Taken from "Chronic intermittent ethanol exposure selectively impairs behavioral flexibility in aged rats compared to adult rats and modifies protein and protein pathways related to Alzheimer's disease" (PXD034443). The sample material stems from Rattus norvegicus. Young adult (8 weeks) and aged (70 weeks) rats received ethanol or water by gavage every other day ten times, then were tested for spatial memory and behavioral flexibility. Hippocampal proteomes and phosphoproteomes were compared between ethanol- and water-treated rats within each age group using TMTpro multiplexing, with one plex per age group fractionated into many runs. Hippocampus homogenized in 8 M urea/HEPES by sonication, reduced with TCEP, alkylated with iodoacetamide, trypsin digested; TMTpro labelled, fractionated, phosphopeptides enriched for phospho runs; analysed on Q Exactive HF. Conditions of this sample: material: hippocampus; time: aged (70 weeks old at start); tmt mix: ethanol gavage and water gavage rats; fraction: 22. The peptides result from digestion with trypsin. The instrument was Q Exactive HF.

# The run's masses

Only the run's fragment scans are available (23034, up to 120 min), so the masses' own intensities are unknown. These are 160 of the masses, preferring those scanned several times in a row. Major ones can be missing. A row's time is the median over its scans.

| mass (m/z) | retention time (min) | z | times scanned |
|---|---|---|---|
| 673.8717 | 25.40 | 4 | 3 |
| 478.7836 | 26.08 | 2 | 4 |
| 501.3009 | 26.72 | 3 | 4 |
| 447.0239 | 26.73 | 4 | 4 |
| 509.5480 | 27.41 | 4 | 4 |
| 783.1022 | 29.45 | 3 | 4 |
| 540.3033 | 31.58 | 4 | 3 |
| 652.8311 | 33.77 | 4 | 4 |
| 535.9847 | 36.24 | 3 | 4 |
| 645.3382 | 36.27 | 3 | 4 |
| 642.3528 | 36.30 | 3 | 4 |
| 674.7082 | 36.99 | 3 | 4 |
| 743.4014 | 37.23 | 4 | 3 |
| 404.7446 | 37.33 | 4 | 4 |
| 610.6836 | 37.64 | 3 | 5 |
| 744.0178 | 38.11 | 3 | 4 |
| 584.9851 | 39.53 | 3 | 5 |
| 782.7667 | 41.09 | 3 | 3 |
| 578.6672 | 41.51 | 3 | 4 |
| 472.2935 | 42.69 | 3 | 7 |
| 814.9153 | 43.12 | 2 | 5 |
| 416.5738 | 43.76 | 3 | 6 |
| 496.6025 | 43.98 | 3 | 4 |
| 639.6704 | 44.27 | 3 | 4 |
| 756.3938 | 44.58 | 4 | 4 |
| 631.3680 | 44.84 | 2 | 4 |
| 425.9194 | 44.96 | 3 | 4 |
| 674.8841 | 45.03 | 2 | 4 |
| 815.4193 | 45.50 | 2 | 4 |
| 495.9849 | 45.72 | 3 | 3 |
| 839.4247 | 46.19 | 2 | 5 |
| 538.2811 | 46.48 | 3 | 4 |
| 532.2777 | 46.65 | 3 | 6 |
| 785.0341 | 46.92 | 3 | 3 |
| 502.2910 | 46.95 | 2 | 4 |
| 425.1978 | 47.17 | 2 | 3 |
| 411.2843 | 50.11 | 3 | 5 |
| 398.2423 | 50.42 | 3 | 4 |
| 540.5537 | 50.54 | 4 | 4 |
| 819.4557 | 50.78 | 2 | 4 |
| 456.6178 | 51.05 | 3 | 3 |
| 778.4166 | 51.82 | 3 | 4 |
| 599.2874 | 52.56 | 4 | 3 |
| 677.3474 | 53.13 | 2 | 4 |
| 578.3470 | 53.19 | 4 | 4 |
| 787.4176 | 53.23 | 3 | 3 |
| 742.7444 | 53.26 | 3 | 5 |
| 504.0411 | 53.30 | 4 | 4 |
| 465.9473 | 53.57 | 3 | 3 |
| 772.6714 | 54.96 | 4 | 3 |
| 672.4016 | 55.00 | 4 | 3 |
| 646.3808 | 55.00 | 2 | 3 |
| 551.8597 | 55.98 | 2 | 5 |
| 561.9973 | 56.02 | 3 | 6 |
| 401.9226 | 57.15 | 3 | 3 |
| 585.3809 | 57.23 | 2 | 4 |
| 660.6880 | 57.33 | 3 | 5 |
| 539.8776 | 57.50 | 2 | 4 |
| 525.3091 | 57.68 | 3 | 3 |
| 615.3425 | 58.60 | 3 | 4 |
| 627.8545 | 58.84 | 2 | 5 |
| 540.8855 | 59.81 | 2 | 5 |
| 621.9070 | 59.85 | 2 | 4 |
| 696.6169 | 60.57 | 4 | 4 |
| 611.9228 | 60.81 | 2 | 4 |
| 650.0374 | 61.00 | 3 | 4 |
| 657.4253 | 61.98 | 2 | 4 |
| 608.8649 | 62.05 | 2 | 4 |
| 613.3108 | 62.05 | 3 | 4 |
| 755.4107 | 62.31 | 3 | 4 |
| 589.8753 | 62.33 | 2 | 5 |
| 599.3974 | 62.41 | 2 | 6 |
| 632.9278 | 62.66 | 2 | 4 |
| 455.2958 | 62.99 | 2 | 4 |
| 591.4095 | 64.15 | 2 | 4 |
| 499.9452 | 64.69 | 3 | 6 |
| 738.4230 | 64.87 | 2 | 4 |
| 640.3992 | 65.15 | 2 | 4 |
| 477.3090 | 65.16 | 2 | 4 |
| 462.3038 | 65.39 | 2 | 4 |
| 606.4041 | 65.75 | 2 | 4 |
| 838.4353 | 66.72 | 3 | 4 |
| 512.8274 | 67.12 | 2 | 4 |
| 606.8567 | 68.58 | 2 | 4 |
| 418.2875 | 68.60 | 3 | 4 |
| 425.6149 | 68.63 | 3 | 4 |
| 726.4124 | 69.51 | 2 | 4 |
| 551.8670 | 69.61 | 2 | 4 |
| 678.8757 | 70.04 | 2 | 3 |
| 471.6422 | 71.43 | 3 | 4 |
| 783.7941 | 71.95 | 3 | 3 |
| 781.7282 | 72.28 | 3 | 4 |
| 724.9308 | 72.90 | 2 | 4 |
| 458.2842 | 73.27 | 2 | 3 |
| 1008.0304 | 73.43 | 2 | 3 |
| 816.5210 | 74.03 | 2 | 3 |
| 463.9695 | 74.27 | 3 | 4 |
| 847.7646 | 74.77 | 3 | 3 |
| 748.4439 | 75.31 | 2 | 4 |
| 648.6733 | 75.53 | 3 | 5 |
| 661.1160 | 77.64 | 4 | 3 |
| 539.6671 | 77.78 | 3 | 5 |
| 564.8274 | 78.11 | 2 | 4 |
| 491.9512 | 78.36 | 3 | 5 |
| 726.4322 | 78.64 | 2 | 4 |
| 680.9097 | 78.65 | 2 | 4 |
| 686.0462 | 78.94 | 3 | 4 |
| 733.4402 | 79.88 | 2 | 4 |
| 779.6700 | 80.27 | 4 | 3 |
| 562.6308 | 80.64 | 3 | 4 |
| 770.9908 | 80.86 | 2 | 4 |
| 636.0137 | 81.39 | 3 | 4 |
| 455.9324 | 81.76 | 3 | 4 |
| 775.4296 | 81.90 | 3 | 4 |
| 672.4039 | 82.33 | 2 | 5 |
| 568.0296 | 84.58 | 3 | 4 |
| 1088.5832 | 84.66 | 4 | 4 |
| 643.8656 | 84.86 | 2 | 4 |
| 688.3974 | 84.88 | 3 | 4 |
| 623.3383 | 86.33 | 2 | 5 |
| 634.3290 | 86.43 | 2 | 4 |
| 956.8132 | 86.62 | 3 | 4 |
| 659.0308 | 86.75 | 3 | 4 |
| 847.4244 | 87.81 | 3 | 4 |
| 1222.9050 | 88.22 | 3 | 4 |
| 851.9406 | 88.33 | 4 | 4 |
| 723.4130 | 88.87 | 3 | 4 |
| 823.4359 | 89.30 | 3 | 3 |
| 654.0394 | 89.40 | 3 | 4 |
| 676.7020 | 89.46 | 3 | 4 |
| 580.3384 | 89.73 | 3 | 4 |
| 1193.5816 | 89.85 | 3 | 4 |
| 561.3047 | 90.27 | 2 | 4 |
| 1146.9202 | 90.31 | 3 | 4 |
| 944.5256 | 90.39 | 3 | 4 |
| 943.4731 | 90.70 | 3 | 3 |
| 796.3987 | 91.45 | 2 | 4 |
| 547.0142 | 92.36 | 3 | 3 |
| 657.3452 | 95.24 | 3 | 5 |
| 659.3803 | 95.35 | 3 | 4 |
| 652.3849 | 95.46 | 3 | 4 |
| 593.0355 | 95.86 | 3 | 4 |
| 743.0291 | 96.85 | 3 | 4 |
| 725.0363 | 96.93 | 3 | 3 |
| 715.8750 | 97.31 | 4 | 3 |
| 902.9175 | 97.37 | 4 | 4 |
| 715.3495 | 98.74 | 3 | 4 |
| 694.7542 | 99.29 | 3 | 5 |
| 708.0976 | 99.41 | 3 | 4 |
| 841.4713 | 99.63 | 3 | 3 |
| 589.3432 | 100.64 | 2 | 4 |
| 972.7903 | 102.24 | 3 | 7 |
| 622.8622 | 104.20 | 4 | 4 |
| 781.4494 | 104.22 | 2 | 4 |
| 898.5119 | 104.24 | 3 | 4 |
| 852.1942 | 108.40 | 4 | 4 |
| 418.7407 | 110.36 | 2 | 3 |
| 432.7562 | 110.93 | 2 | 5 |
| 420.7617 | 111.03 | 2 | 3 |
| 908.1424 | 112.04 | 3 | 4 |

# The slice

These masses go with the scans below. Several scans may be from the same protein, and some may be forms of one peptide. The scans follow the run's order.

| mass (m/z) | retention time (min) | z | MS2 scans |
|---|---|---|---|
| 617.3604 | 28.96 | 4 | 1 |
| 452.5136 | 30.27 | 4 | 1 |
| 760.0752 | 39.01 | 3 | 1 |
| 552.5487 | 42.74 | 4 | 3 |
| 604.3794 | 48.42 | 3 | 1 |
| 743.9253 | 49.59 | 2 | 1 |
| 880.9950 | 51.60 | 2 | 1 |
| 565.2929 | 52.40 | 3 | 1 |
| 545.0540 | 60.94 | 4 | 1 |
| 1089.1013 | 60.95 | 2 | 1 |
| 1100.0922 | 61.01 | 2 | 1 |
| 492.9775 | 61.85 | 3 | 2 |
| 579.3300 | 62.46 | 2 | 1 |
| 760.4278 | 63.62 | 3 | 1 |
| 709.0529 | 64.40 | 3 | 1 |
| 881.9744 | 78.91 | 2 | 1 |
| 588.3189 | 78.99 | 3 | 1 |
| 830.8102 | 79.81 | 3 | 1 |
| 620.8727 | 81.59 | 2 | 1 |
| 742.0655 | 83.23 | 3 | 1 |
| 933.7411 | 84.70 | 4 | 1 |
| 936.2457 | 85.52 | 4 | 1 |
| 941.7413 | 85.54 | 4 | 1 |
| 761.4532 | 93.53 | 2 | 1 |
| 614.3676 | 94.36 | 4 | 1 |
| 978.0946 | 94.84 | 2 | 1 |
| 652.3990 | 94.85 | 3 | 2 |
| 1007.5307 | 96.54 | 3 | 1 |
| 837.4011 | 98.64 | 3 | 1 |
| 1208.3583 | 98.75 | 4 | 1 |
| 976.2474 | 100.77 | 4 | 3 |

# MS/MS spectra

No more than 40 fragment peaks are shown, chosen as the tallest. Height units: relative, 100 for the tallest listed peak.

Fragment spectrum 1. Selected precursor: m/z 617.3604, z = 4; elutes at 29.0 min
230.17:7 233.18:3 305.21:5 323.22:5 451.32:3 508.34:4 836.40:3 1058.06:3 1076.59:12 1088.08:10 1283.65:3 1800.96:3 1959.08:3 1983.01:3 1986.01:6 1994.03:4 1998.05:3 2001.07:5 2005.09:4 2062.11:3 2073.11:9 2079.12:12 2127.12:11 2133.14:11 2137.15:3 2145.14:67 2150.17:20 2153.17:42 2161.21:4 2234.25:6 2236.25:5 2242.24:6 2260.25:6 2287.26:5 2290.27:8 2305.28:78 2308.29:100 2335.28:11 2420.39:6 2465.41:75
Top candidate: (tmtpro)-GSEEEEK(tmtpro)K(tmtpro)EGK(tmtpro) (0.90)
Source protein: Family with sequence similarity 114, member A1 (Fam114a1, A0A8I5ZXD6)
Identified fragments: 451.32 [y1] | 508.34 [y2] | 836.40 [b5] | 1959.08 [b9] | 305.21 [tag ion]

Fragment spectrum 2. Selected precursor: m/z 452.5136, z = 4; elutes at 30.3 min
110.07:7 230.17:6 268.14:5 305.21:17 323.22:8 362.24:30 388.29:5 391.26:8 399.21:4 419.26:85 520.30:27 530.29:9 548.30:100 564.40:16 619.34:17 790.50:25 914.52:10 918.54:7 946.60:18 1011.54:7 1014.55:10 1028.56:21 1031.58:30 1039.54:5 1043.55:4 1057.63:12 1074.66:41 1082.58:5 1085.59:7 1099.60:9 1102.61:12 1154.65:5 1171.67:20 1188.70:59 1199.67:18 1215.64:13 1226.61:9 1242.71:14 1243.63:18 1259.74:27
Top candidate: (tmtpro)-GGEANQRPELK(tmtpro) (0.99)
Source protein: Dystroglycan 1 (Dag1, F1M8K0)
Identified fragments: 564.40 [y2] | 790.50 [y4] | 946.60 [y5] | 1074.66 [y6] | 1188.70 [y7] | 1259.74 [y8] | 362.24 [b1] | 419.26 [b2] | 548.30 [b3] | 619.34 [b4] | 1243.63 [b9] | 1057.63 [y6-17] | 1171.67 [y7-17] | 1242.71 [y8-17] | 530.29 [b3-18] | 1226.61 [b9-17] | 391.26 [a2] | 520.30 [a3] | 1215.64 [a9] | 399.21 [internal NQR] | 305.21 [tag ion]

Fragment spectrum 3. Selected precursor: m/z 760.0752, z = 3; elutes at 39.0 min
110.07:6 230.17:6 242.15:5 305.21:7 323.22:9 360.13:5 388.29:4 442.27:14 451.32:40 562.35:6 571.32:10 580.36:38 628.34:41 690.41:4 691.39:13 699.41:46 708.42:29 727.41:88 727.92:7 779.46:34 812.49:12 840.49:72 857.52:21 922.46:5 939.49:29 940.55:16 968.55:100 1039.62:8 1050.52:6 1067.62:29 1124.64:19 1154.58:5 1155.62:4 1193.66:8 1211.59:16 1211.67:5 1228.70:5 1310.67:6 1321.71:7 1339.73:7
Top candidate: (tmtpro)-HEGVLQVGSQC(cam)AQEK(tmtpro) (0.99)
Source protein: Microtubule-actin crosslinking factor 1 (Macf1, M9MMM9)
Identified fragments: 451.32 [y1] | 580.36 [y2] | 708.42 [y3] | 779.46 [y4] | 939.49 [y5] | 1154.58 [y7] | 1211.59 [y8] | 1310.67 [y9] | 442.27 [b1] | 571.32 [b2] | 628.34 [b3] | 727.41 [b4] | 840.49 [b5] | 968.55 [b6] | 1067.62 [b7] | 1124.64 [b8] | 1211.67 [b9] | 1339.73 [b10] | 562.35 [y2-18] | 690.41 [y3-18] | 691.39 [y3-17] | 922.46 [y5-17] | 1050.52 [y6-17] | 1193.66 [b9-18] | 1321.71 [b10-18] | 699.41 [a4] | 812.49 [a5] | 940.55 [a6] | 1039.62 [a7] | 242.15 [internal LQ] | 360.13 [internal QC(cam)A] | 110.07 [H immonium] | 305.21 [tag ion]

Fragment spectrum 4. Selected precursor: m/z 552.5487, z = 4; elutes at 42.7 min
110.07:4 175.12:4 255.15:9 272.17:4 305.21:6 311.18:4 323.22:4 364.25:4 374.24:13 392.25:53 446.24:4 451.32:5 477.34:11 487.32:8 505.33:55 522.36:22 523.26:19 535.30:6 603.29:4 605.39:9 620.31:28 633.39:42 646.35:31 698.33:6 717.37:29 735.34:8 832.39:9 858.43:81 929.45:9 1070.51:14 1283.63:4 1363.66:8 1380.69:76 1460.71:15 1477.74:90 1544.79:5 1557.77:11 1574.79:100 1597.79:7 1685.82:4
Top candidate: (tmtpro)-SLQPPPGRPDPDLSSSPR (0.99)
Source protein: Serine/threonine-protein kinase BRSK1 (Brsk1, B2DD29)
Identified fragments: 175.12 [y1] | 272.17 [y2] | 446.24 [y4] | 646.35 [y6] | 858.43 [y8] | 1070.51 [y10] | 1283.63 [y12] | 1380.69 [y13] | 1477.74 [y14] | 1574.79 [y15] | 392.25 [b1] | 505.33 [b2] | 633.39 [b3] | 255.15 [y2-17] | 1363.66 [y13-17] | 1460.71 [y14-17] | 1557.77 [y15-17] | 1685.82 [y16-17] | 487.32 [b2-18] | 1544.79 [b12-17] | 364.25 [a1] | 477.34 [a2] | 605.39 [a3] | 311.18 [internal PGR] | 523.26 [internal PGRPD] | 620.31 [internal PPGRPD] | 305.21 [tag ion]

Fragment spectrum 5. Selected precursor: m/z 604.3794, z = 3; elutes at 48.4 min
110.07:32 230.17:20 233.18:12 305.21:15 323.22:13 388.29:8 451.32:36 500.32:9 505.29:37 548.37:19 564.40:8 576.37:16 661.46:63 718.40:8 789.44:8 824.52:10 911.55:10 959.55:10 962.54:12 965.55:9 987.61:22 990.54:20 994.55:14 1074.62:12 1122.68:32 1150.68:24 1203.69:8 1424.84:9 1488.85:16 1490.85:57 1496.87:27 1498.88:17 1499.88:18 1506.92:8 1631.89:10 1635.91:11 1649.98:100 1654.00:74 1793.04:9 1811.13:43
Top candidate: (tmtpro)-K(tmtpro)YSYPLK(tmtpro) (0.99)
Source protein: Son of sevenless homolog 1 (Drosophila) (Sos1, A6H9Q3)
Identified fragments: 451.32 [y1] | 564.40 [y2] | 661.46 [y3] | 824.52 [y4] | 911.55 [y5] | 1074.62 [y6] | 987.61 [b3] | 1150.68 [b4] | 1122.68 [a4] | 1811.13 [prec] | 305.21 [tag ion]

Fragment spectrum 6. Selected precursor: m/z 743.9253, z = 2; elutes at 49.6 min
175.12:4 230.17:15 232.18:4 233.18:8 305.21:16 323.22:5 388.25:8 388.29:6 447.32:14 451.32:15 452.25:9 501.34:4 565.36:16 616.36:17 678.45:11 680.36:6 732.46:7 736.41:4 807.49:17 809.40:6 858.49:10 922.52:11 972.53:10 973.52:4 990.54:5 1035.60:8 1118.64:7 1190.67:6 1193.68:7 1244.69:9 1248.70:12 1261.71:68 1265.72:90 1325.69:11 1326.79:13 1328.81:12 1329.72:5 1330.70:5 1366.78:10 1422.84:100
Top candidate: (tmtpro)-M(ox)IDELNK(tmtpro) (0.99)
Source protein: Phosphatase and actin regulator 1 (Phactr1, P62024)
Identified fragments: 451.32 [y1] | 565.36 [y2] | 678.45 [y3] | 807.49 [y4] | 922.52 [y5] | 1035.60 [y6] | 452.25 [b1] | 680.36 [b3] | 809.40 [b4] | 501.34 [b2-64] | 616.36 [b3-64] | 858.49 [b5-64] | 972.53 [b6-64] | 305.21 [tag ion]

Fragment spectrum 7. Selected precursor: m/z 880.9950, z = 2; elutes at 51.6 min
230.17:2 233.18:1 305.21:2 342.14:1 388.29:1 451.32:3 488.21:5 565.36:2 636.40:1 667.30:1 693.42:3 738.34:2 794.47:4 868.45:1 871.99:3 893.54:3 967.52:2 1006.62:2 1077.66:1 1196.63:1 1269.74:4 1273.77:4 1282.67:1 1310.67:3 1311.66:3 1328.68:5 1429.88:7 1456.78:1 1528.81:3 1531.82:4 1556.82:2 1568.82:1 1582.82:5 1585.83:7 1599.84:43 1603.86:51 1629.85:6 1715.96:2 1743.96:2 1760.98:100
Top candidate: (ac)-SSDRPVALVTGANK(tmtpro) (0.99)
Source protein: Carbonyl reductase [NADPH] 1 (Cbr1, P47727)
Identified fragments: 451.32 [y1] | 565.36 [y2] | 636.40 [y3] | 693.42 [y4] | 794.47 [y5] | 893.54 [y6] | 1006.62 [y7] | 1077.66 [y8] | 1273.77 [y10] | 1429.88 [y11] | 488.21 [b4] | 868.45 [b8] | 967.52 [b9] | 1196.63 [b12] | 1310.67 [b13] | 667.30 [b6-17] | 738.34 [b7-17] | 1282.67 [a13] | 871.99 [prec-18^2] | 1760.98 [prec] | 305.21 [tag ion]

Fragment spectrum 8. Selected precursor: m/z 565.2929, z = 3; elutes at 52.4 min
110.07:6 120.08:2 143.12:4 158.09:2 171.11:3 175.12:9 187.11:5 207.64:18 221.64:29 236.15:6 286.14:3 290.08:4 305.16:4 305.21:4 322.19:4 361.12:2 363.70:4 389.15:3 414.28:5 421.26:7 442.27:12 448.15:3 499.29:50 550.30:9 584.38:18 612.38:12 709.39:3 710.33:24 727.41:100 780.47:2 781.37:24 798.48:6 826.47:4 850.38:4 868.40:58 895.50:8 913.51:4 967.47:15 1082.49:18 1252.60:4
Top candidate: (tmtpro)-HGLDVSAC(cam)EVFR (0.99)
Source protein: Coronin (Coro2b, F1LMV9)
Identified fragments: 175.12 [y1] | 322.19 [y2] | 421.26 [y3] | 550.30 [y4] | 710.33 [y5] | 781.37 [y6] | 868.40 [y7] | 967.47 [y8] | 1082.49 [y9] | 1252.60 [y11] | 442.27 [b1] | 221.64 [b1^2] | 499.29 [b2] | 612.38 [b3] | 727.41 [b4] | 826.47 [b5] | 913.51 [b6] | 158.09 [y1-17] | 305.16 [y2-17] | 850.38 [y7-18] | 709.39 [b4-18] | 895.50 [b6-18] | 414.28 [a1] | 584.38 [a3] | 798.48 [a5] | 143.12 [internal GL-28] | 171.11 [internal GL] | 187.11 [internal VS] | 286.14 [internal GLD] | 290.08 [internal C(cam)E] | 361.12 [internal AC(cam)E] | 389.15 [internal C(cam)EV] | 448.15 [internal SAC(cam)E] | 110.07 [H immonium] | 120.08 [F immonium] | 305.21 [tag ion]

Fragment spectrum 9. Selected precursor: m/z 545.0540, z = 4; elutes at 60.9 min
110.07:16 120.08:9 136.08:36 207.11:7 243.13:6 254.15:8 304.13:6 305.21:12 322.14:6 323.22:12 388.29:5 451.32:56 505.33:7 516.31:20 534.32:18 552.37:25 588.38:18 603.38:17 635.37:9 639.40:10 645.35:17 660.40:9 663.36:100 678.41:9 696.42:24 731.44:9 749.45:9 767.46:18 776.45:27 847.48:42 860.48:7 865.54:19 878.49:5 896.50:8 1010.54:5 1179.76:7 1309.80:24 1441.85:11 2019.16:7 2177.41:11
Top candidate: (tmtpro)-QTEIAYGTLEAGSTK(tmtpro) (0.99)
Source protein: Glutamate receptor 1 (Gria1, P19490)
Identified fragments: 451.32 [y1] | 552.37 [y2] | 639.40 [y3] | 696.42 [y4] | 767.46 [y5] | 896.50 [y6] | 534.32 [b2] | 663.36 [b3] | 776.45 [b4] | 847.48 [b5] | 1010.54 [b6] | 678.41 [y4-18] | 749.45 [y5-18] | 878.49 [y6-18] | 516.31 [b2-18] | 645.35 [b3-18] | 635.37 [a3] | 243.13 [internal EI] | 304.13 [internal YGT-18] | 322.14 [internal YGT] | 136.08 [Y immonium] | 305.21 [tag ion]

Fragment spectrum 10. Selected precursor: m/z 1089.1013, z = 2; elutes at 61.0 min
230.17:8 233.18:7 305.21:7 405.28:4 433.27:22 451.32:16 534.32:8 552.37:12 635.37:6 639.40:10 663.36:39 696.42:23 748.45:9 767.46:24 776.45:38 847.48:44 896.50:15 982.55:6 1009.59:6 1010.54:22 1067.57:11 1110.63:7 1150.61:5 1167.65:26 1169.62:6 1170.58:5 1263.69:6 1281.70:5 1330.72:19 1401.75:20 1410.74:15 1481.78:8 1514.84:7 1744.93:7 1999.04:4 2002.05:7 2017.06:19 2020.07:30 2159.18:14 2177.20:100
The same neutral mass as scan 9, at another charge and at about the same time. Recurring here: that scan's b5, b6, y1, y2, y3, y4, y5 and y6.
Top candidate: (tmtpro)-QTEIAYGTLEAGSTK(tmtpro) (0.99)
Source protein: Glutamate receptor 1 (Gria1, P19490)
Identified fragments: 451.32 [y1] | 552.37 [y2] | 639.40 [y3] | 696.42 [y4] | 767.46 [y5] | 896.50 [y6] | 1009.59 [y7] | 1110.63 [y8] | 1167.65 [y9] | 1330.72 [y10] | 1401.75 [y11] | 1514.84 [y12] | 1744.93 [y14] | 433.27 [b1] | 534.32 [b2] | 663.36 [b3] | 776.45 [b4] | 847.48 [b5] | 1010.54 [b6] | 1067.57 [b7] | 1281.70 [b9] | 1410.74 [b10] | 1481.78 [b11] | 1150.61 [b8-18] | 1263.69 [b9-18] | 405.28 [a1] | 635.37 [a3] | 748.45 [a4] | 982.55 [a6] | 2177.20 [prec] | 305.21 [tag ion]

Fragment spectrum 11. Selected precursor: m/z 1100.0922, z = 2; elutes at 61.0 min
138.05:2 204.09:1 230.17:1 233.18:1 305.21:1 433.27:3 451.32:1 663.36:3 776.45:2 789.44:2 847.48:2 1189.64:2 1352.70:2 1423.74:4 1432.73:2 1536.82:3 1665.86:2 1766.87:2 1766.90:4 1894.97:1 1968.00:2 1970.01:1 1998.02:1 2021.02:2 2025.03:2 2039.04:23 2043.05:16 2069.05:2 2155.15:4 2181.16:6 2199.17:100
Top candidate: (tmtpro)-QTEIAYGTLEAGSTK(tmtpro) with a sodium ion in place of a proton (+21.982 Da); the site is not settled (0.40)
Source protein: Glutamate receptor 1 (Gria1, P19490), if the peptide is right
Identified fragments: 451.32 [y1] | 1189.64 [y9] | 1352.70 [y10] | 1423.74 [y11] | 1536.82 [y12] | 1665.86 [y13] | 1766.90 [y14] | 433.27 [b1] | 663.36 [b3] | 776.45 [b4] | 847.48 [b5] | 1432.73 [b10] | 2199.17 [prec] | 305.21 [tag ion]

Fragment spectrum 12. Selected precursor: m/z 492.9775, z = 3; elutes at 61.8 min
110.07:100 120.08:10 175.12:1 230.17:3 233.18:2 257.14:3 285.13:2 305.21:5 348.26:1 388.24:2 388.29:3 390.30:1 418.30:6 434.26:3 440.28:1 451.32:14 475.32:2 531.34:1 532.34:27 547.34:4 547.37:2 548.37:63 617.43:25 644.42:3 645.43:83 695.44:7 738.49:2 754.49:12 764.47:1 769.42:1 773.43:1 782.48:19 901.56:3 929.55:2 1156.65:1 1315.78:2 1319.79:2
Top candidate: (tmtpro)-LGGLHFPK(tmtpro) (0.99)
Source protein: THO complex subunit 5 homolog (Thoc5, Q68FX7)
Identified fragments: 451.32 [y1] | 548.37 [y2] | 695.44 [y3] | 418.30 [b1] | 475.32 [b2] | 532.34 [b3] | 645.43 [b4] | 782.48 [b5] | 929.55 [b6] | 764.47 [b5-18] | 390.30 [a1] | 617.43 [a4] | 754.49 [a5] | 901.56 [a6] | 257.14 [internal HF-28] | 285.13 [internal HF] | 110.07 [H immonium] | 120.08 [F immonium] | 305.21 [tag ion]

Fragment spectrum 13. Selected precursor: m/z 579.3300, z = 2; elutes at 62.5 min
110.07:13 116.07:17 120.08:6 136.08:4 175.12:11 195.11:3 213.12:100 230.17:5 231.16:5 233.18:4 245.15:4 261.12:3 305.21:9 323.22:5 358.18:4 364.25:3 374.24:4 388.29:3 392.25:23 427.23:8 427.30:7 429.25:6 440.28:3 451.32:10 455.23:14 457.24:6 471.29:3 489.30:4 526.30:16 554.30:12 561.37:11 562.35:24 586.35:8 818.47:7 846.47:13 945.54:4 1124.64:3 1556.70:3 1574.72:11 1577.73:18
Top candidate: (tmtpro)-SPPPYVPP (0.99)
Source protein: Dystroglycan 1 (Dag1, F1M8K0)
Identified fragments: 116.07 [y1] | 213.12 [y2] | 392.25 [b1] | 489.30 [b2] | 586.35 [b3] | 846.47 [b5] | 945.54 [b6] | 195.11 [y2-18] | 457.24 [y4-18] | 471.29 [b2-18] | 364.25 [a1] | 818.47 [a5] | 261.12 [internal PY] | 358.18 [internal PPY] | 455.23 [internal PPPY] | 554.30 [internal PPPYV] | 136.08 [Y immonium] | 305.21 [tag ion]

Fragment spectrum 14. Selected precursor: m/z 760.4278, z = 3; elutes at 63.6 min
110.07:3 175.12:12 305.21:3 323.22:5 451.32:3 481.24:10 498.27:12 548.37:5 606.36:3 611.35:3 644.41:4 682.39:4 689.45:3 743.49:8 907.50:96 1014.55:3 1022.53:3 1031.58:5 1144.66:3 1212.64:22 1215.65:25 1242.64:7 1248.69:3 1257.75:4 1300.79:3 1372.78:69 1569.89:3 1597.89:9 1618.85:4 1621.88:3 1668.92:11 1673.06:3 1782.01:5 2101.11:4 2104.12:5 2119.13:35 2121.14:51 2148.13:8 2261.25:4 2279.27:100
Top candidate: (tmtpro)-SLRPGSELLDPQALPPER (0.99)
Source protein: Coronin (Coro2a, A0A0G2QC56)
Identified fragments: 175.12 [y1] | 498.27 [y4] | 611.35 [y5] | 682.39 [y6] | 907.50 [y8] | 1022.53 [y9] | 1248.69 [y11] | 1618.85 [y15] | 1031.58 [b7] | 1144.66 [b8] | 1257.75 [b9] | 1372.78 [b10] | 1597.89 [b12] | 1668.92 [b13] | 1782.01 [b14] | 481.24 [y4-17] | 644.41 [b3-17] | 1014.55 [b7-17] | 1569.89 [a12] | 2279.27 [prec] | 305.21 [tag ion]

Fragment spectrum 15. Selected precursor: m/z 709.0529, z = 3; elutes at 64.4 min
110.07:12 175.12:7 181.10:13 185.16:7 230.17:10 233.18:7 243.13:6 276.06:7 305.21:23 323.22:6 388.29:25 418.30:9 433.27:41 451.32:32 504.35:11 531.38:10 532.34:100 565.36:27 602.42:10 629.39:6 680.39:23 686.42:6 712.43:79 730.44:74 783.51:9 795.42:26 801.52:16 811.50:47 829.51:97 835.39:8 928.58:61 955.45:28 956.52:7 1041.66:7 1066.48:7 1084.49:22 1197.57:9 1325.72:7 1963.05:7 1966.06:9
Top candidate: (tmtpro)-QVPTVVIEC(cam)DDNK(tmtpro) (0.99)
Source protein: Phosphatase and actin regulator 1 (Phactr1, P62024)
Identified fragments: 451.32 [y1] | 565.36 [y2] | 680.39 [y3] | 795.42 [y4] | 955.45 [y5] | 1084.49 [y6] | 1197.57 [y7] | 433.27 [b1] | 532.34 [b2] | 629.39 [b3] | 730.44 [b4] | 829.51 [b5] | 928.58 [b6] | 1041.66 [b7] | 1066.48 [y6-18] | 712.43 [b4-18] | 811.50 [b5-18] | 504.35 [a2] | 801.52 [a5] | 243.13 [internal IE] | 276.06 [internal C(cam)D] | 305.21 [tag ion]

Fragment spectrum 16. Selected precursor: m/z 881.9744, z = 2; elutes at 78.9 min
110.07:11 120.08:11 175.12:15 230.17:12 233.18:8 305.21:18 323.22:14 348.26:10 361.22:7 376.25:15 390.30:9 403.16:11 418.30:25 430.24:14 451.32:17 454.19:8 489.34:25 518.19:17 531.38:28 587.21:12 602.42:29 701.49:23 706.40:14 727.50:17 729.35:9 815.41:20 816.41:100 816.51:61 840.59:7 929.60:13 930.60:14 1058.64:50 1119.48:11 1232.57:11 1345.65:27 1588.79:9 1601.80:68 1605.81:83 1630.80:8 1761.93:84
Top candidate: (tmtpro)-ILLNAC(cam)C(cam)PGWVR (0.90)
Source protein: Carbonyl reductase [NADPH] 1 (Cbr1, P47727)
Identified fragments: 175.12 [y1] | 1119.48 [y9] | 1232.57 [y10] | 1345.65 [y11] | 418.30 [b1] | 531.38 [b2] | 390.30 [a1] | 305.21 [tag ion]

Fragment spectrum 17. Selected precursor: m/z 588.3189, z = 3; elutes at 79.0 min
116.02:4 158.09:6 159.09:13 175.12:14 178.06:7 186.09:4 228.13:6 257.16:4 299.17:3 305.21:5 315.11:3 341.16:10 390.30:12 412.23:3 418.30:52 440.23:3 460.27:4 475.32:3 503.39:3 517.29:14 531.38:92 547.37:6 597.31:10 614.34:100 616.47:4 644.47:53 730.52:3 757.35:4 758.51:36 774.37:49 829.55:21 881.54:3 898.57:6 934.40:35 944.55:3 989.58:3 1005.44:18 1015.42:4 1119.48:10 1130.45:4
Same neutral mass as scan 16, at another charge and at about the same time. The peaks in common include scan 16's b1, b2, y1 and y9.
Top candidate: (tmtpro)-ILLNAC(cam)C(cam)PGWVR (0.99)
Source protein: Carbonyl reductase [NADPH] 1 (Cbr1, P47727)
Identified fragments: 175.12 [y1] | 460.27 [y3] | 517.29 [y4] | 614.34 [y5] | 774.37 [y6] | 934.40 [y7] | 1005.44 [y8] | 1119.48 [y9] | 418.30 [b1] | 531.38 [b2] | 644.47 [b3] | 758.51 [b4] | 829.55 [b5] | 989.58 [b6] | 158.09 [y1-17] | 257.16 [y2-17] | 597.31 [y5-17] | 757.35 [y6-17] | 390.30 [a1] | 503.39 [a2] | 616.47 [a3] | 730.52 [a4] | 186.09 [internal NA] | 228.13 [internal LN] | 299.17 [internal LNA] | 315.11 [internal C(cam)PG] | 341.16 [internal PGW] | 440.23 [internal PGWV] | 159.09 [W immonium] | 305.21 [tag ion]

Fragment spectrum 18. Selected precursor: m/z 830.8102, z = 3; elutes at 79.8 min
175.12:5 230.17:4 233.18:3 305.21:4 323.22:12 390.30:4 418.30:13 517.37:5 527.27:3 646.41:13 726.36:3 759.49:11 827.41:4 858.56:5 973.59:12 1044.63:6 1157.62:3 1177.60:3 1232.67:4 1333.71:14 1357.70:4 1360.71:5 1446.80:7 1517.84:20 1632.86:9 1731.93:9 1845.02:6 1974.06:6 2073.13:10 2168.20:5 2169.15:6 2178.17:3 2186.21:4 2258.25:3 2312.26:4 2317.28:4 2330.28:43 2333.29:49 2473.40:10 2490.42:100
Top candidate: unidentified

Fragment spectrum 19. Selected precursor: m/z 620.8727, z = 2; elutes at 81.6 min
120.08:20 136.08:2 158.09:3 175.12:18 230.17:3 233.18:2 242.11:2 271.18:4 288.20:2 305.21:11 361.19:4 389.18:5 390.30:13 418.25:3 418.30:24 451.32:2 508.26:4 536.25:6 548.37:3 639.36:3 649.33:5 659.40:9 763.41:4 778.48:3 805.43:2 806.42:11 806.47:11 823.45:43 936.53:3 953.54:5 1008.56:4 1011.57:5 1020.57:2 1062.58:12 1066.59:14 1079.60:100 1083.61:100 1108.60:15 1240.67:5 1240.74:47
Top candidate: (tmtpro)-IPSGFFLR (0.99)
Source protein: Inositol polyphosphate 5-phosphatase K (Inpp5k, Q5XIU8)
Identified fragments: 175.12 [y1] | 288.20 [y2] | 639.36 [y5] | 823.45 [y7] | 418.30 [b1] | 659.40 [b4] | 806.47 [b5] | 953.54 [b6] | 158.09 [y1-17] | 271.18 [y2-17] | 418.25 [y3-17] | 805.43 [y7-18] | 806.42 [y7-17] | 390.30 [a1] | 778.48 [a5] | 1240.74 [prec] | 242.11 [internal PSG] | 389.18 [internal PSGF] | 536.25 [internal PSGFF] | 649.33 [internal PSGFFL] | 120.08 [F immonium] | 305.21 [tag ion]

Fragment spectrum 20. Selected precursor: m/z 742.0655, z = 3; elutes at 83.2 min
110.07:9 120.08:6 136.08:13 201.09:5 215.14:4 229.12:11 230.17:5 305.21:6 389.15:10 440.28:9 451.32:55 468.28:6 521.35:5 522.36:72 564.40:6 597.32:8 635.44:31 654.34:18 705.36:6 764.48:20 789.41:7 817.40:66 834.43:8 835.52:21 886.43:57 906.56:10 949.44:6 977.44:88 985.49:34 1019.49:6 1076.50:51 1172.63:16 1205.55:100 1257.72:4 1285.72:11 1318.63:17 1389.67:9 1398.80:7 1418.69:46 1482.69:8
Top candidate: (tmtpro)-YEGYC(cam)VELAAEIAK(tmtpro) (0.99)
Source protein: Glutamate receptor 1 (Gria1, P19490)
Identified fragments: 451.32 [y1] | 522.36 [y2] | 635.44 [y3] | 764.48 [y4] | 835.52 [y5] | 906.56 [y6] | 468.28 [b1] | 597.32 [b2] | 654.34 [b3] | 817.40 [b4] | 977.44 [b5] | 1076.50 [b6] | 1205.55 [b7] | 1318.63 [b8] | 1389.67 [b9] | 440.28 [a1] | 789.41 [a4] | 949.44 [a5] | 201.09 [internal AE] | 229.12 [internal VE] | 389.15 [internal C(cam)VE] | 136.08 [Y immonium] | 305.21 [tag ion]

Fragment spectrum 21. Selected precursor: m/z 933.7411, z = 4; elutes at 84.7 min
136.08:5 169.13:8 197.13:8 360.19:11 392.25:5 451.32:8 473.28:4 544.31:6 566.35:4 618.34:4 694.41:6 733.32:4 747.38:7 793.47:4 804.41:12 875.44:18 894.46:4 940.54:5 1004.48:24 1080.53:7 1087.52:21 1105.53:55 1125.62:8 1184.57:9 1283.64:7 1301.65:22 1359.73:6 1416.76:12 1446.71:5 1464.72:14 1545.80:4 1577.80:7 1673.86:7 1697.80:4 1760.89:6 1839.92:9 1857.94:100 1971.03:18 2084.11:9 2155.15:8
Top candidate: (tmtpro)-SPEEGAETPVYLALLPSGAEGPHGQFVQDK(tmtpro) (0.99)
Source protein: a variant or close relative of Carbonyl reductase [NADPH] 1 (Cbr1, P47727)
Identified fragments: 451.32 [y1] | 566.35 [y2] | 694.41 [y3] | 793.47 [y4] | 940.54 [y5] | 1125.62 [y7] | 1359.73 [y9] | 1416.76 [y10] | 1545.80 [y11] | 1673.86 [y13] | 1760.89 [y14] | 1857.94 [y15] | 1971.03 [y16] | 2084.11 [y17] | 2155.15 [y18] | 392.25 [b1] | 618.34 [b3] | 747.38 [b4] | 804.41 [b5] | 875.44 [b6] | 1004.48 [b7] | 1105.53 [b8] | 1301.65 [b10] | 1464.72 [b11] | 1577.80 [b12] | 1839.92 [y15-18] | 1087.52 [b8-18] | 1184.57 [b9-18] | 1283.64 [b10-18] | 1446.71 [b11-18] | 169.13 [internal PV-28] | 197.13 [internal PV] | 360.19 [internal PVY] | 473.28 [internal PVYL] | 544.31 [internal PVYLA] | 136.08 [Y immonium]

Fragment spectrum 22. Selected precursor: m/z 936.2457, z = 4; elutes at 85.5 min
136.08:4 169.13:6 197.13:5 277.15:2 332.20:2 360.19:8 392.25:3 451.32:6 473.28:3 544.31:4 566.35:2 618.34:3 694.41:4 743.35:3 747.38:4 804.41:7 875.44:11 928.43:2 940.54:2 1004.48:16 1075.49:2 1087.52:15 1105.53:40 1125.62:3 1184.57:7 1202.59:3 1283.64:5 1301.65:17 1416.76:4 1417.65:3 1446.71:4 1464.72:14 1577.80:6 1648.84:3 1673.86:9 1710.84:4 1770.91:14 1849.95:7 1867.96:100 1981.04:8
Top candidate: (tmtpro)-SPEEGAETPVYLALLPPGAEGPHGQFVQDK(tmtpro) (0.99)
Source protein: Carbonyl reductase [NADPH] 1 (Cbr1, P47727)
Identified fragments: 451.32 [y1] | 566.35 [y2] | 694.41 [y3] | 940.54 [y5] | 1125.62 [y7] | 1416.76 [y10] | 1673.86 [y13] | 1770.91 [y14] | 1867.96 [y15] | 1981.04 [y16] | 392.25 [b1] | 618.34 [b3] | 747.38 [b4] | 804.41 [b5] | 875.44 [b6] | 1004.48 [b7] | 1105.53 [b8] | 1202.59 [b9] | 1301.65 [b10] | 1464.72 [b11] | 1577.80 [b12] | 1648.84 [b13] | 1849.95 [y15-18] | 1087.52 [b8-18] | 1184.57 [b9-18] | 1283.64 [b10-18] | 1446.71 [b11-18] | 169.13 [internal PV-28] | 197.13 [internal PV] | 277.15 [internal YL] | 360.19 [internal PVY] | 473.28 [internal PVYL] | 544.31 [internal PVYLA] | 136.08 [Y immonium]

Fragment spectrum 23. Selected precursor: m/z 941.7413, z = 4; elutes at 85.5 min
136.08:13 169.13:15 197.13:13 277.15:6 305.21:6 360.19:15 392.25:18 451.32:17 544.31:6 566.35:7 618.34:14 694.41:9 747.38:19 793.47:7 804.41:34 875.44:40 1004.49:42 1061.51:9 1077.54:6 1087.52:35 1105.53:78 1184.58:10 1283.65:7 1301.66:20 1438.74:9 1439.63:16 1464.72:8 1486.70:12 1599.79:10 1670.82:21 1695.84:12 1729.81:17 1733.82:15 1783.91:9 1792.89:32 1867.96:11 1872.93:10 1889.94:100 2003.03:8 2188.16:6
Relative to scan 22, the neutral mass is about 21.98 Da heavier. Shared peaks include that scan's b6, b7, b8, b10, b11, y1, y2 and y3. Moved by the same mass: scan 22's y13 to 1695.84, y14 to 1792.89, y15 to 1889.94, y16 to 2003.03.
Top candidate: (tmtpro)-SPEEGAETPVYLALLPPGAEGPHGQFVQDK(tmtpro) and a sodium ion in place of a proton (+21.982 Da), position not fixed by the fragments (0.90)
Source protein: Carbonyl reductase [NADPH] 1 (Cbr1, P47727)
Identified fragments: 451.32 [y1] | 566.35 [y2] | 694.41 [y3] | 793.47 [y4] | 1695.84 [y13] | 1792.89 [y14] | 1889.94 [y15] | 2003.03 [y16] | 392.25 [b1] | 618.34 [b3] | 747.38 [b4] | 804.41 [b5] | 875.44 [b6] | 1004.49 [b7] | 1105.53 [b8] | 1301.66 [b10] | 1464.72 [b11] | 1872.93 [y15-17] | 1087.52 [b8-18] | 1184.58 [b9-18] | 1283.65 [b10-18] | 1077.54 [a8] | 169.13 [internal PV-28] | 197.13 [internal PV] | 277.15 [internal YL] | 360.19 [internal PVY] | 544.31 [internal PVYLA] | 136.08 [Y immonium] | 305.21 [tag ion]

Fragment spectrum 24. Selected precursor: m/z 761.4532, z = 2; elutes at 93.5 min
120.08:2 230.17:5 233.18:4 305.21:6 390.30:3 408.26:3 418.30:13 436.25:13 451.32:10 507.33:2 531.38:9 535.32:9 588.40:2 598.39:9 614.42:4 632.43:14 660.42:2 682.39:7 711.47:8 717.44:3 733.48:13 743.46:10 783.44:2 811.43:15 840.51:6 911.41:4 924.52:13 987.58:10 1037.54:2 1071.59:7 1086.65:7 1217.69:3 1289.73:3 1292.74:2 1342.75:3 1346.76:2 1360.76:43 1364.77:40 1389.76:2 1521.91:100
Top candidate: (tmtpro)-MVFELFK(tmtpro) (0.99)
Source protein: [Pyruvate dehydrogenase (acetyl-transferring)] kinase isozyme 1, mitochondrial (Pdk1, Q63065)
Identified fragments: 451.32 [y1] | 598.39 [y2] | 711.47 [y3] | 840.51 [y4] | 987.58 [y5] | 1086.65 [y6] | 436.25 [b1] | 535.32 [b2] | 682.39 [b3] | 811.43 [b4] | 924.52 [b5] | 1071.59 [b6] | 408.26 [a1] | 507.33 [a2] | 783.44 [a4] | 1521.91 [prec] | 120.08 [F immonium] | 305.21 [tag ion]

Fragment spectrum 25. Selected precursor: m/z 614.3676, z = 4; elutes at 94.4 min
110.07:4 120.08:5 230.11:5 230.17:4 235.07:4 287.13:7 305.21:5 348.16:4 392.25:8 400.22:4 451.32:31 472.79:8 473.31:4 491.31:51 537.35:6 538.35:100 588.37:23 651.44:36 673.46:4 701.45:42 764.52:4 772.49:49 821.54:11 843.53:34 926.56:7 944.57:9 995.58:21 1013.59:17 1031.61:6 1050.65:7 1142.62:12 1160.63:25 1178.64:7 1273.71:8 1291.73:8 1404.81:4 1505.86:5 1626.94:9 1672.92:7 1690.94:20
Top candidate: (tmtpro)-SVPLAATSM(ox)LITQGLISK(tmtpro) (0.99)
Source protein: OCIA domain-containing protein 1 (Ociad1, Q5XIG4)
Identified fragments: 451.32 [y1] | 538.35 [y2] | 651.44 [y3] | 764.52 [y4] | 821.54 [y5] | 1050.65 [y7] | 392.25 [b1] | 491.31 [b2] | 588.37 [b3] | 701.45 [b4] | 772.49 [b5] | 843.53 [b6] | 944.57 [b7] | 1031.61 [b8] | 1178.64 [b9] | 1291.73 [b10] | 1404.81 [b11] | 1505.86 [b12] | 1690.94 [b14] | 473.31 [b2-18] | 926.56 [b7-18] | 1013.59 [b8-18] | 1160.63 [b9-18] | 1273.71 [b10-18] | 1626.94 [b14-64] | 1672.92 [b14-18] | 673.46 [a4] | 230.11 [internal TQ] | 235.07 [internal SM(ox)] | 287.13 [internal TQG] | 348.16 [internal SM(ox)L] | 400.22 [internal ITQG] | 305.21 [tag ion]

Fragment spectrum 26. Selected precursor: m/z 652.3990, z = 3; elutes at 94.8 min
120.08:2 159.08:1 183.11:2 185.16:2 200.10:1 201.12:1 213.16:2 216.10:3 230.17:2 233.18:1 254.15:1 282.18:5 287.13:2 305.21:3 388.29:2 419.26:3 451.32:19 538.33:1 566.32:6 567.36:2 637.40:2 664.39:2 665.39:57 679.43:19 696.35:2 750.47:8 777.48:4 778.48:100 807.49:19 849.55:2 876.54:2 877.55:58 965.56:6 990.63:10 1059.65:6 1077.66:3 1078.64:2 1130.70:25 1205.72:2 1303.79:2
Top candidate: (tmtpro)-NFVLVLSAGALDK(tmtpro) (0.99)
Source protein: NAD(+) hydrolase SARM1 (Sarm1, D3ZUM2)
Identified fragments: 451.32 [y1] | 679.43 [y3] | 750.47 [y4] | 807.49 [y5] | 965.56 [y7] | 1078.64 [y8] | 419.26 [b1] | 566.32 [b2] | 665.39 [b3] | 778.48 [b4] | 877.55 [b5] | 990.63 [b6] | 1077.66 [b7] | 1205.72 [b9] | 1059.65 [b7-18] | 1130.70 [b8-18] | 538.33 [a2] | 637.40 [a3] | 849.55 [a5] | 159.08 [internal SA] | 183.11 [internal LS-18] | 185.16 [internal VL-28] | 200.10 [internal AGA] | 201.12 [internal LS] | 213.16 [internal VL] | 216.10 [internal SAG] | 287.13 [internal SAGA] | 120.08 [F immonium] | 305.21 [tag ion]

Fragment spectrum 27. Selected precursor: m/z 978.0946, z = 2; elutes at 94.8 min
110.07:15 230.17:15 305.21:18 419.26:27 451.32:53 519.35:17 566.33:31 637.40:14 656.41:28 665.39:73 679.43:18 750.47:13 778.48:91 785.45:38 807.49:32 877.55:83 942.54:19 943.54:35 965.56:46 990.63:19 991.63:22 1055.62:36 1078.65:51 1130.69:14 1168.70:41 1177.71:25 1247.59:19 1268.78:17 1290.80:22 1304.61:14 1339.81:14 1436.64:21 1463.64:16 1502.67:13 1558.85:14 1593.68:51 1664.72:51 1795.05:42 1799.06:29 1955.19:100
The same neutral mass as scan 26, at another charge and at about the same time. The peaks in common include scan 26's b5, b6, y1, y3, y4, y5, y7 and y8.
Top candidate: (tmtpro)-NFVLVLSAGALDK(tmtpro) (0.99)
Source protein: NAD(+) hydrolase SARM1 (Sarm1, D3ZUM2)
Identified fragments: 451.32 [y1] | 679.43 [y3] | 750.47 [y4] | 807.49 [y5] | 965.56 [y7] | 1078.65 [y8] | 1177.71 [y9] | 1290.80 [y10] | 419.26 [b1] | 566.33 [b2] | 665.39 [b3] | 778.48 [b4] | 877.55 [b5] | 990.63 [b6] | 1130.69 [b8-18] | 637.40 [a3] | 1955.19 [prec] | 305.21 [tag ion] | 991.63 [b6 isotope]

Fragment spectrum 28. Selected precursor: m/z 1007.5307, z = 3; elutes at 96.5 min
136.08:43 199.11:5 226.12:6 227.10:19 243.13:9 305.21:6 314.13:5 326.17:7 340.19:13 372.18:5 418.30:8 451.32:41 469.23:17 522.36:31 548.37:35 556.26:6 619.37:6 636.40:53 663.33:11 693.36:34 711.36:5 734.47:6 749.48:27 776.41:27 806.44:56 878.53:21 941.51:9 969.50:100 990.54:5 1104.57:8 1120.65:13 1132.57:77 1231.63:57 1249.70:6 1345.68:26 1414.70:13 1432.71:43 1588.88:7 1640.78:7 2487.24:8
Top candidate: (tmtpro)-LC(cam)DLYYVNSPELELEELNAK(tmtpro) (0.99)
Source protein: [Pyruvate dehydrogenase (acetyl-transferring)] kinase isozyme 1, mitochondrial (Pdk1, Q63065)
Identified fragments: 451.32 [y1] | 522.36 [y2] | 636.40 [y3] | 749.48 [y4] | 878.53 [y5] | 1120.65 [y7] | 1249.70 [y8] | 1588.88 [y11] | 418.30 [b1] | 693.36 [b3] | 806.44 [b4] | 969.50 [b5] | 1132.57 [b6] | 1231.63 [b7] | 1345.68 [b8] | 1432.71 [b9] | 619.37 [y3-17] | 990.54 [y6-17] | 1414.70 [b9-18] | 1640.78 [b11-18] | 941.51 [a5] | 1104.57 [a6] | 199.11 [internal PE-28] | 227.10 [internal PE] | 243.13 [internal EL] | 314.13 [internal SPE] | 340.19 [internal PEL] | 372.18 [internal ELE] | 469.23 [internal PELE] | 711.36 [internal PELELE] | 136.08 [Y immonium] | 305.21 [tag ion]

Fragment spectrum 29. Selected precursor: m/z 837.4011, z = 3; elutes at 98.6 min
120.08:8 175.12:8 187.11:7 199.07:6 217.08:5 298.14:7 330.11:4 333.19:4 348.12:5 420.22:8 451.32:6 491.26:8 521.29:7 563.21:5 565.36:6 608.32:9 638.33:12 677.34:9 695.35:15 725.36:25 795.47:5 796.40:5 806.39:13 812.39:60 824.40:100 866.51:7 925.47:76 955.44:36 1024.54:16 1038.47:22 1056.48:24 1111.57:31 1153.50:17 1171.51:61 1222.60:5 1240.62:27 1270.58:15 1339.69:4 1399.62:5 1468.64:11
Top candidate: (tmtpro)-TDSSEMTDVESVISSFASSAR (0.99)
Source protein: Protein kinase inhibitor beta, cAMP dependent, catalytic, isoform CRA_a (Pkib, F6Q5H6)
Identified fragments: 175.12 [y1] | 333.19 [y3] | 420.22 [y4] | 491.26 [y5] | 638.33 [y6] | 725.36 [y7] | 812.39 [y8] | 925.47 [y9] | 1024.54 [y10] | 1111.57 [y11] | 1240.62 [y12] | 1339.69 [y13] | 521.29 [b2] | 608.32 [b3] | 695.35 [b4] | 824.40 [b5] | 955.44 [b6] | 1056.48 [b7] | 1171.51 [b8] | 1270.58 [b9] | 1399.62 [b10] | 1222.60 [y12-18] | 677.34 [b4-18] | 806.39 [b5-18] | 1038.47 [b7-18] | 1153.50 [b8-18] | 1468.64 [b11-18] | 796.40 [a5] | 187.11 [internal SV] | 199.07 [internal SE-18] | 217.08 [internal SE] | 330.11 [internal SEM-18] | 348.12 [internal SEM] | 120.08 [F immonium]

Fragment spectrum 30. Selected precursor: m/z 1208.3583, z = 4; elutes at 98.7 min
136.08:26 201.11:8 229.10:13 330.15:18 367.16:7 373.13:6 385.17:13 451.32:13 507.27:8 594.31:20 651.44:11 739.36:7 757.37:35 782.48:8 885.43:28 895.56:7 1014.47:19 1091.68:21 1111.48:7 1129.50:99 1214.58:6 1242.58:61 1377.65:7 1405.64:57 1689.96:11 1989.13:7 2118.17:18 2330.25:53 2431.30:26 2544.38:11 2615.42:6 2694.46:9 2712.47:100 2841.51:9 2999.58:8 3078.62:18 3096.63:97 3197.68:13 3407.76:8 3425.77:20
Top candidate: (tmtpro)-SDSYQEDIYPMTPGTEPALTPDEWLGGVNRDPVLMSLK(tmtpro) (0.99)
Source protein: Coronin (Coro2b, F1LMV9)
Identified fragments: 451.32 [y1] | 651.44 [y3] | 782.48 [y4] | 895.56 [y5] | 1091.68 [y7] | 1689.96 [y13] | 1989.13 [y15] | 2118.17 [y16] | 2330.25 [y18] | 2431.30 [y19] | 2544.38 [y20] | 2615.42 [y21] | 2712.47 [y22] | 2841.51 [y23] | 2999.58 [y25] | 3096.63 [y26] | 3197.68 [y27] | 3425.77 [y29] | 507.27 [b2] | 594.31 [b3] | 757.37 [b4] | 885.43 [b5] | 1014.47 [b6] | 1129.50 [b7] | 1242.58 [b8] | 1405.64 [b9] | 2694.46 [y22-18] | 3078.62 [y26-18] | 3407.76 [y29-18] | 739.36 [b4-18] | 1111.48 [b7-18] | 1214.58 [a8] | 1377.65 [a9] | 201.11 [internal PM-28] | 229.10 [internal PM] | 330.15 [internal PMT] | 373.13 [internal QED] | 385.17 [internal PGTE] | 136.08 [Y immonium]

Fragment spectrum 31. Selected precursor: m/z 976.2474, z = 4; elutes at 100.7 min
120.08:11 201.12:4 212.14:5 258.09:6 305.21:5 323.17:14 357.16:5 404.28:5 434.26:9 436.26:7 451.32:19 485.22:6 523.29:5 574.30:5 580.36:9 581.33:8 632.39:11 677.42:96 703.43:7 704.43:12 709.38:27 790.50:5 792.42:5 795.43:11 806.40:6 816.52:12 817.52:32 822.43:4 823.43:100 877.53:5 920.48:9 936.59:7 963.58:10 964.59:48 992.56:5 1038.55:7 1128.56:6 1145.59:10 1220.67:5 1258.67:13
Top candidate: (tmtpro)-EFQNPPQLSSLSIDFGAQSMAEDLDSLPEK(tmtpro) (0.90)
Source protein: Autophagy-related protein 13 (Atg13, A0A8I5Y5V4)
Identified fragments: 451.32 [y1] | 580.36 [y2] | 677.42 [y3] | 790.50 [y4] | 877.53 [y5] | 992.56 [y6] | 1220.67 [y8] | 434.26 [b1] | 581.33 [b2] | 709.38 [b3] | 823.43 [b4] | 920.48 [b5] | 1145.59 [b7] | 1258.67 [b8] | 806.40 [b4-17] | 1128.56 [b7-17] | 795.43 [a4] | 201.12 [internal LS] | 323.17 [internal PPQ] | 436.26 [internal PPQL] | 523.29 [internal PPQLS] | 120.08 [F immonium] | 305.21 [tag ion]

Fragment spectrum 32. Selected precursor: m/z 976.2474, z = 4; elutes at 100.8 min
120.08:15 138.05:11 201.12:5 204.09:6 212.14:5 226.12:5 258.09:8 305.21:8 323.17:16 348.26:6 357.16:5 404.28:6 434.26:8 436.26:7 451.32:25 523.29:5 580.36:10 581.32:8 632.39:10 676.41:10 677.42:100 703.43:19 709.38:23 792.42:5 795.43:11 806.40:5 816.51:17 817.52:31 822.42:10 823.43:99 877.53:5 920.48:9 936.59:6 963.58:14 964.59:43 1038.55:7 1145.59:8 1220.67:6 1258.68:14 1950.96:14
The same precursor as scan 31 and at about the same time. The peaks in common include that scan's b5, b7, b8, y1, y2, y3, y5 and y8.
Top candidate: (tmtpro)-EFQNPPQLSSLSIDFGAQSMAEDLDSLPEK(tmtpro) (0.90)
Source protein: Autophagy-related protein 13 (Atg13, A0A8I5Y5V4)
Identified fragments: 451.32 [y1] | 580.36 [y2] | 677.42 [y3] | 877.53 [y5] | 1220.67 [y8] | 434.26 [b1] | 581.32 [b2] | 709.38 [b3] | 823.43 [b4] | 920.48 [b5] | 1145.59 [b7] | 1258.68 [b8] | 806.40 [b4-17] | 795.43 [a4] | 201.12 [internal LS] | 226.12 [internal PQ] | 323.17 [internal PPQ] | 436.26 [internal PPQL] | 523.29 [internal PPQLS] | 120.08 [F immonium] | 305.21 [tag ion]

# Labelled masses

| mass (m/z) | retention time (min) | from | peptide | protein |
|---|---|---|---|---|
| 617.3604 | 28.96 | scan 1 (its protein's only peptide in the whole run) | (tmtpro)-GSEEEEK(tmtpro)K(tmtpro)EGK(tmtpro) | Fam114a1 (rests on one peptide) |
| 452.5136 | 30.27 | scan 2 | (tmtpro)-GGEANQRPELK(tmtpro) | Dag1 |
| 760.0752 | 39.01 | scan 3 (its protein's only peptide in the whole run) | (tmtpro)-HEGVLQVGSQC(cam)AQEK(tmtpro) | Macf1 (rests on one peptide) |
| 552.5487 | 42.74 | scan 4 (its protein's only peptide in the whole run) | (tmtpro)-SLQPPPGRPDPDLSSSPR | Brsk1 (rests on one peptide) |
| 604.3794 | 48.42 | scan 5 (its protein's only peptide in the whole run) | (tmtpro)-K(tmtpro)YSYPLK(tmtpro) | Sos1 (rests on one peptide) |
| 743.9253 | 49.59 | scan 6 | (tmtpro)-M(ox)IDELNK(tmtpro) | Phactr1 |
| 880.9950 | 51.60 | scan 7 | (ac)-SSDRPVALVTGANK(tmtpro) | Cbr1 |
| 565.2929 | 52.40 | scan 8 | (tmtpro)-HGLDVSAC(cam)EVFR | Coro2b |
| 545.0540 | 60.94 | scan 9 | (tmtpro)-QTEIAYGTLEAGSTK(tmtpro) | Gria1 |
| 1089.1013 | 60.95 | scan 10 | (tmtpro)-QTEIAYGTLEAGSTK(tmtpro) | Gria1 |
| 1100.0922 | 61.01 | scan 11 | (tmtpro)-QTEIAYGTLEAGSTK(tmtpro) + a sodium ion in place of a proton (+21.982 Da) (site open) (only a guess) | Gria1, if the peptide is right |
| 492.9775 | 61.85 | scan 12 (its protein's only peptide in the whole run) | (tmtpro)-LGGLHFPK(tmtpro) | Thoc5 (rests on one peptide) |
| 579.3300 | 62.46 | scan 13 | (tmtpro)-SPPPYVPP | Dag1 |
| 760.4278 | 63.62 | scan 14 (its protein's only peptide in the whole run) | (tmtpro)-SLRPGSELLDPQALPPER | Coro2a (rests on one peptide) |
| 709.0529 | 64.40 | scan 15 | (tmtpro)-QVPTVVIEC(cam)DDNK(tmtpro) | Phactr1 |
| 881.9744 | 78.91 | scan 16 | (tmtpro)-ILLNAC(cam)C(cam)PGWVR | Cbr1 |
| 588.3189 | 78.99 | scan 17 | (tmtpro)-ILLNAC(cam)C(cam)PGWVR | Cbr1 |
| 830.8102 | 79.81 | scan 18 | unassigned | - |
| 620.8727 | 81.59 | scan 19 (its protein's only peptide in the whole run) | (tmtpro)-IPSGFFLR | Inpp5k (rests on one peptide) |
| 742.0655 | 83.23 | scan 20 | (tmtpro)-YEGYC(cam)VELAAEIAK(tmtpro) | Gria1 |
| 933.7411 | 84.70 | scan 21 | (tmtpro)-SPEEGAETPVYLALLPSGAEGPHGQFVQDK(tmtpro) | a variant or close relative of Cbr1 |
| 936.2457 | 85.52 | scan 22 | (tmtpro)-SPEEGAETPVYLALLPPGAEGPHGQFVQDK(tmtpro) | Cbr1 |
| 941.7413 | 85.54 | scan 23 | (tmtpro)-SPEEGAETPVYLALLPPGAEGPHGQFVQDK(tmtpro), carrying a sodium ion in place of a proton (+21.982 Da) at an undetermined site | Cbr1 |
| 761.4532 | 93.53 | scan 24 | (tmtpro)-MVFELFK(tmtpro) | Pdk1 |
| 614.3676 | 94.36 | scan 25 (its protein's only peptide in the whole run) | (tmtpro)-SVPLAATSM(ox)LITQGLISK(tmtpro) | Ociad1 (rests on one peptide) |
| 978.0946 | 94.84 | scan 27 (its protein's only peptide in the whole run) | (tmtpro)-NFVLVLSAGALDK(tmtpro) | Sarm1 (rests on one peptide) |
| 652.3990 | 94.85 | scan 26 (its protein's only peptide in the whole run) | (tmtpro)-NFVLVLSAGALDK(tmtpro) | Sarm1 (rests on one peptide) |
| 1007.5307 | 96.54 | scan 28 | (tmtpro)-LC(cam)DLYYVNSPELELEELNAK(tmtpro) | Pdk1 |
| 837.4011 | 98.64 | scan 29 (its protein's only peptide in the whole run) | (tmtpro)-TDSSEMTDVESVISSFASSAR | Pkib (rests on one peptide) |
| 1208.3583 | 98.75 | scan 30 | (tmtpro)-SDSYQEDIYPMTPGTEPALTPDEWLGGVNRDPVLMSLK(tmtpro) | Coro2b |
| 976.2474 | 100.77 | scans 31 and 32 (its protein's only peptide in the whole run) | (tmtpro)-EFQNPPQLSSLSIDFGAQSMAEDLDSLPEK(tmtpro) | Atg13 (rests on one peptide) |

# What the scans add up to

- Scans 2 and 13: 2 peptides of Dystroglycan 1 (Dag1, F1M8K0). These scans cover residues 488-498 and 886-893 of its 893 residues.
- Scans 6 and 15: 2 peptides of Phosphatase and actin regulator 1 (Phactr1, P62024). These scans cover residues 312-318 and 364-376 of its 580 residues.
- Scans 7, 16, 17, 21, 22 and 23: 4 peptides of Carbonyl reductase [NADPH] 1 (Cbr1, P47727) or of its close relatives.
- Scans 8 and 30: 2 peptides of Coronin (Coro2b, F1LMV9). These scans cover residues 328-339 and 361-398 of its 480 residues.
- Scans 9, 10 and 20: 2 peptides of Glutamate receptor 1 (Gria1, P19490). These scans cover residues 435-448 and 656-670 of its 907 residues. Scan 11 may belong here too.
- Scans 24 and 28: 2 peptides of [Pyruvate dehydrogenase (acetyl-transferring)] kinase isozyme 1, mitochondrial (Pdk1, Q63065). These scans cover residues 237-256 and 274-280 of its 434 residues.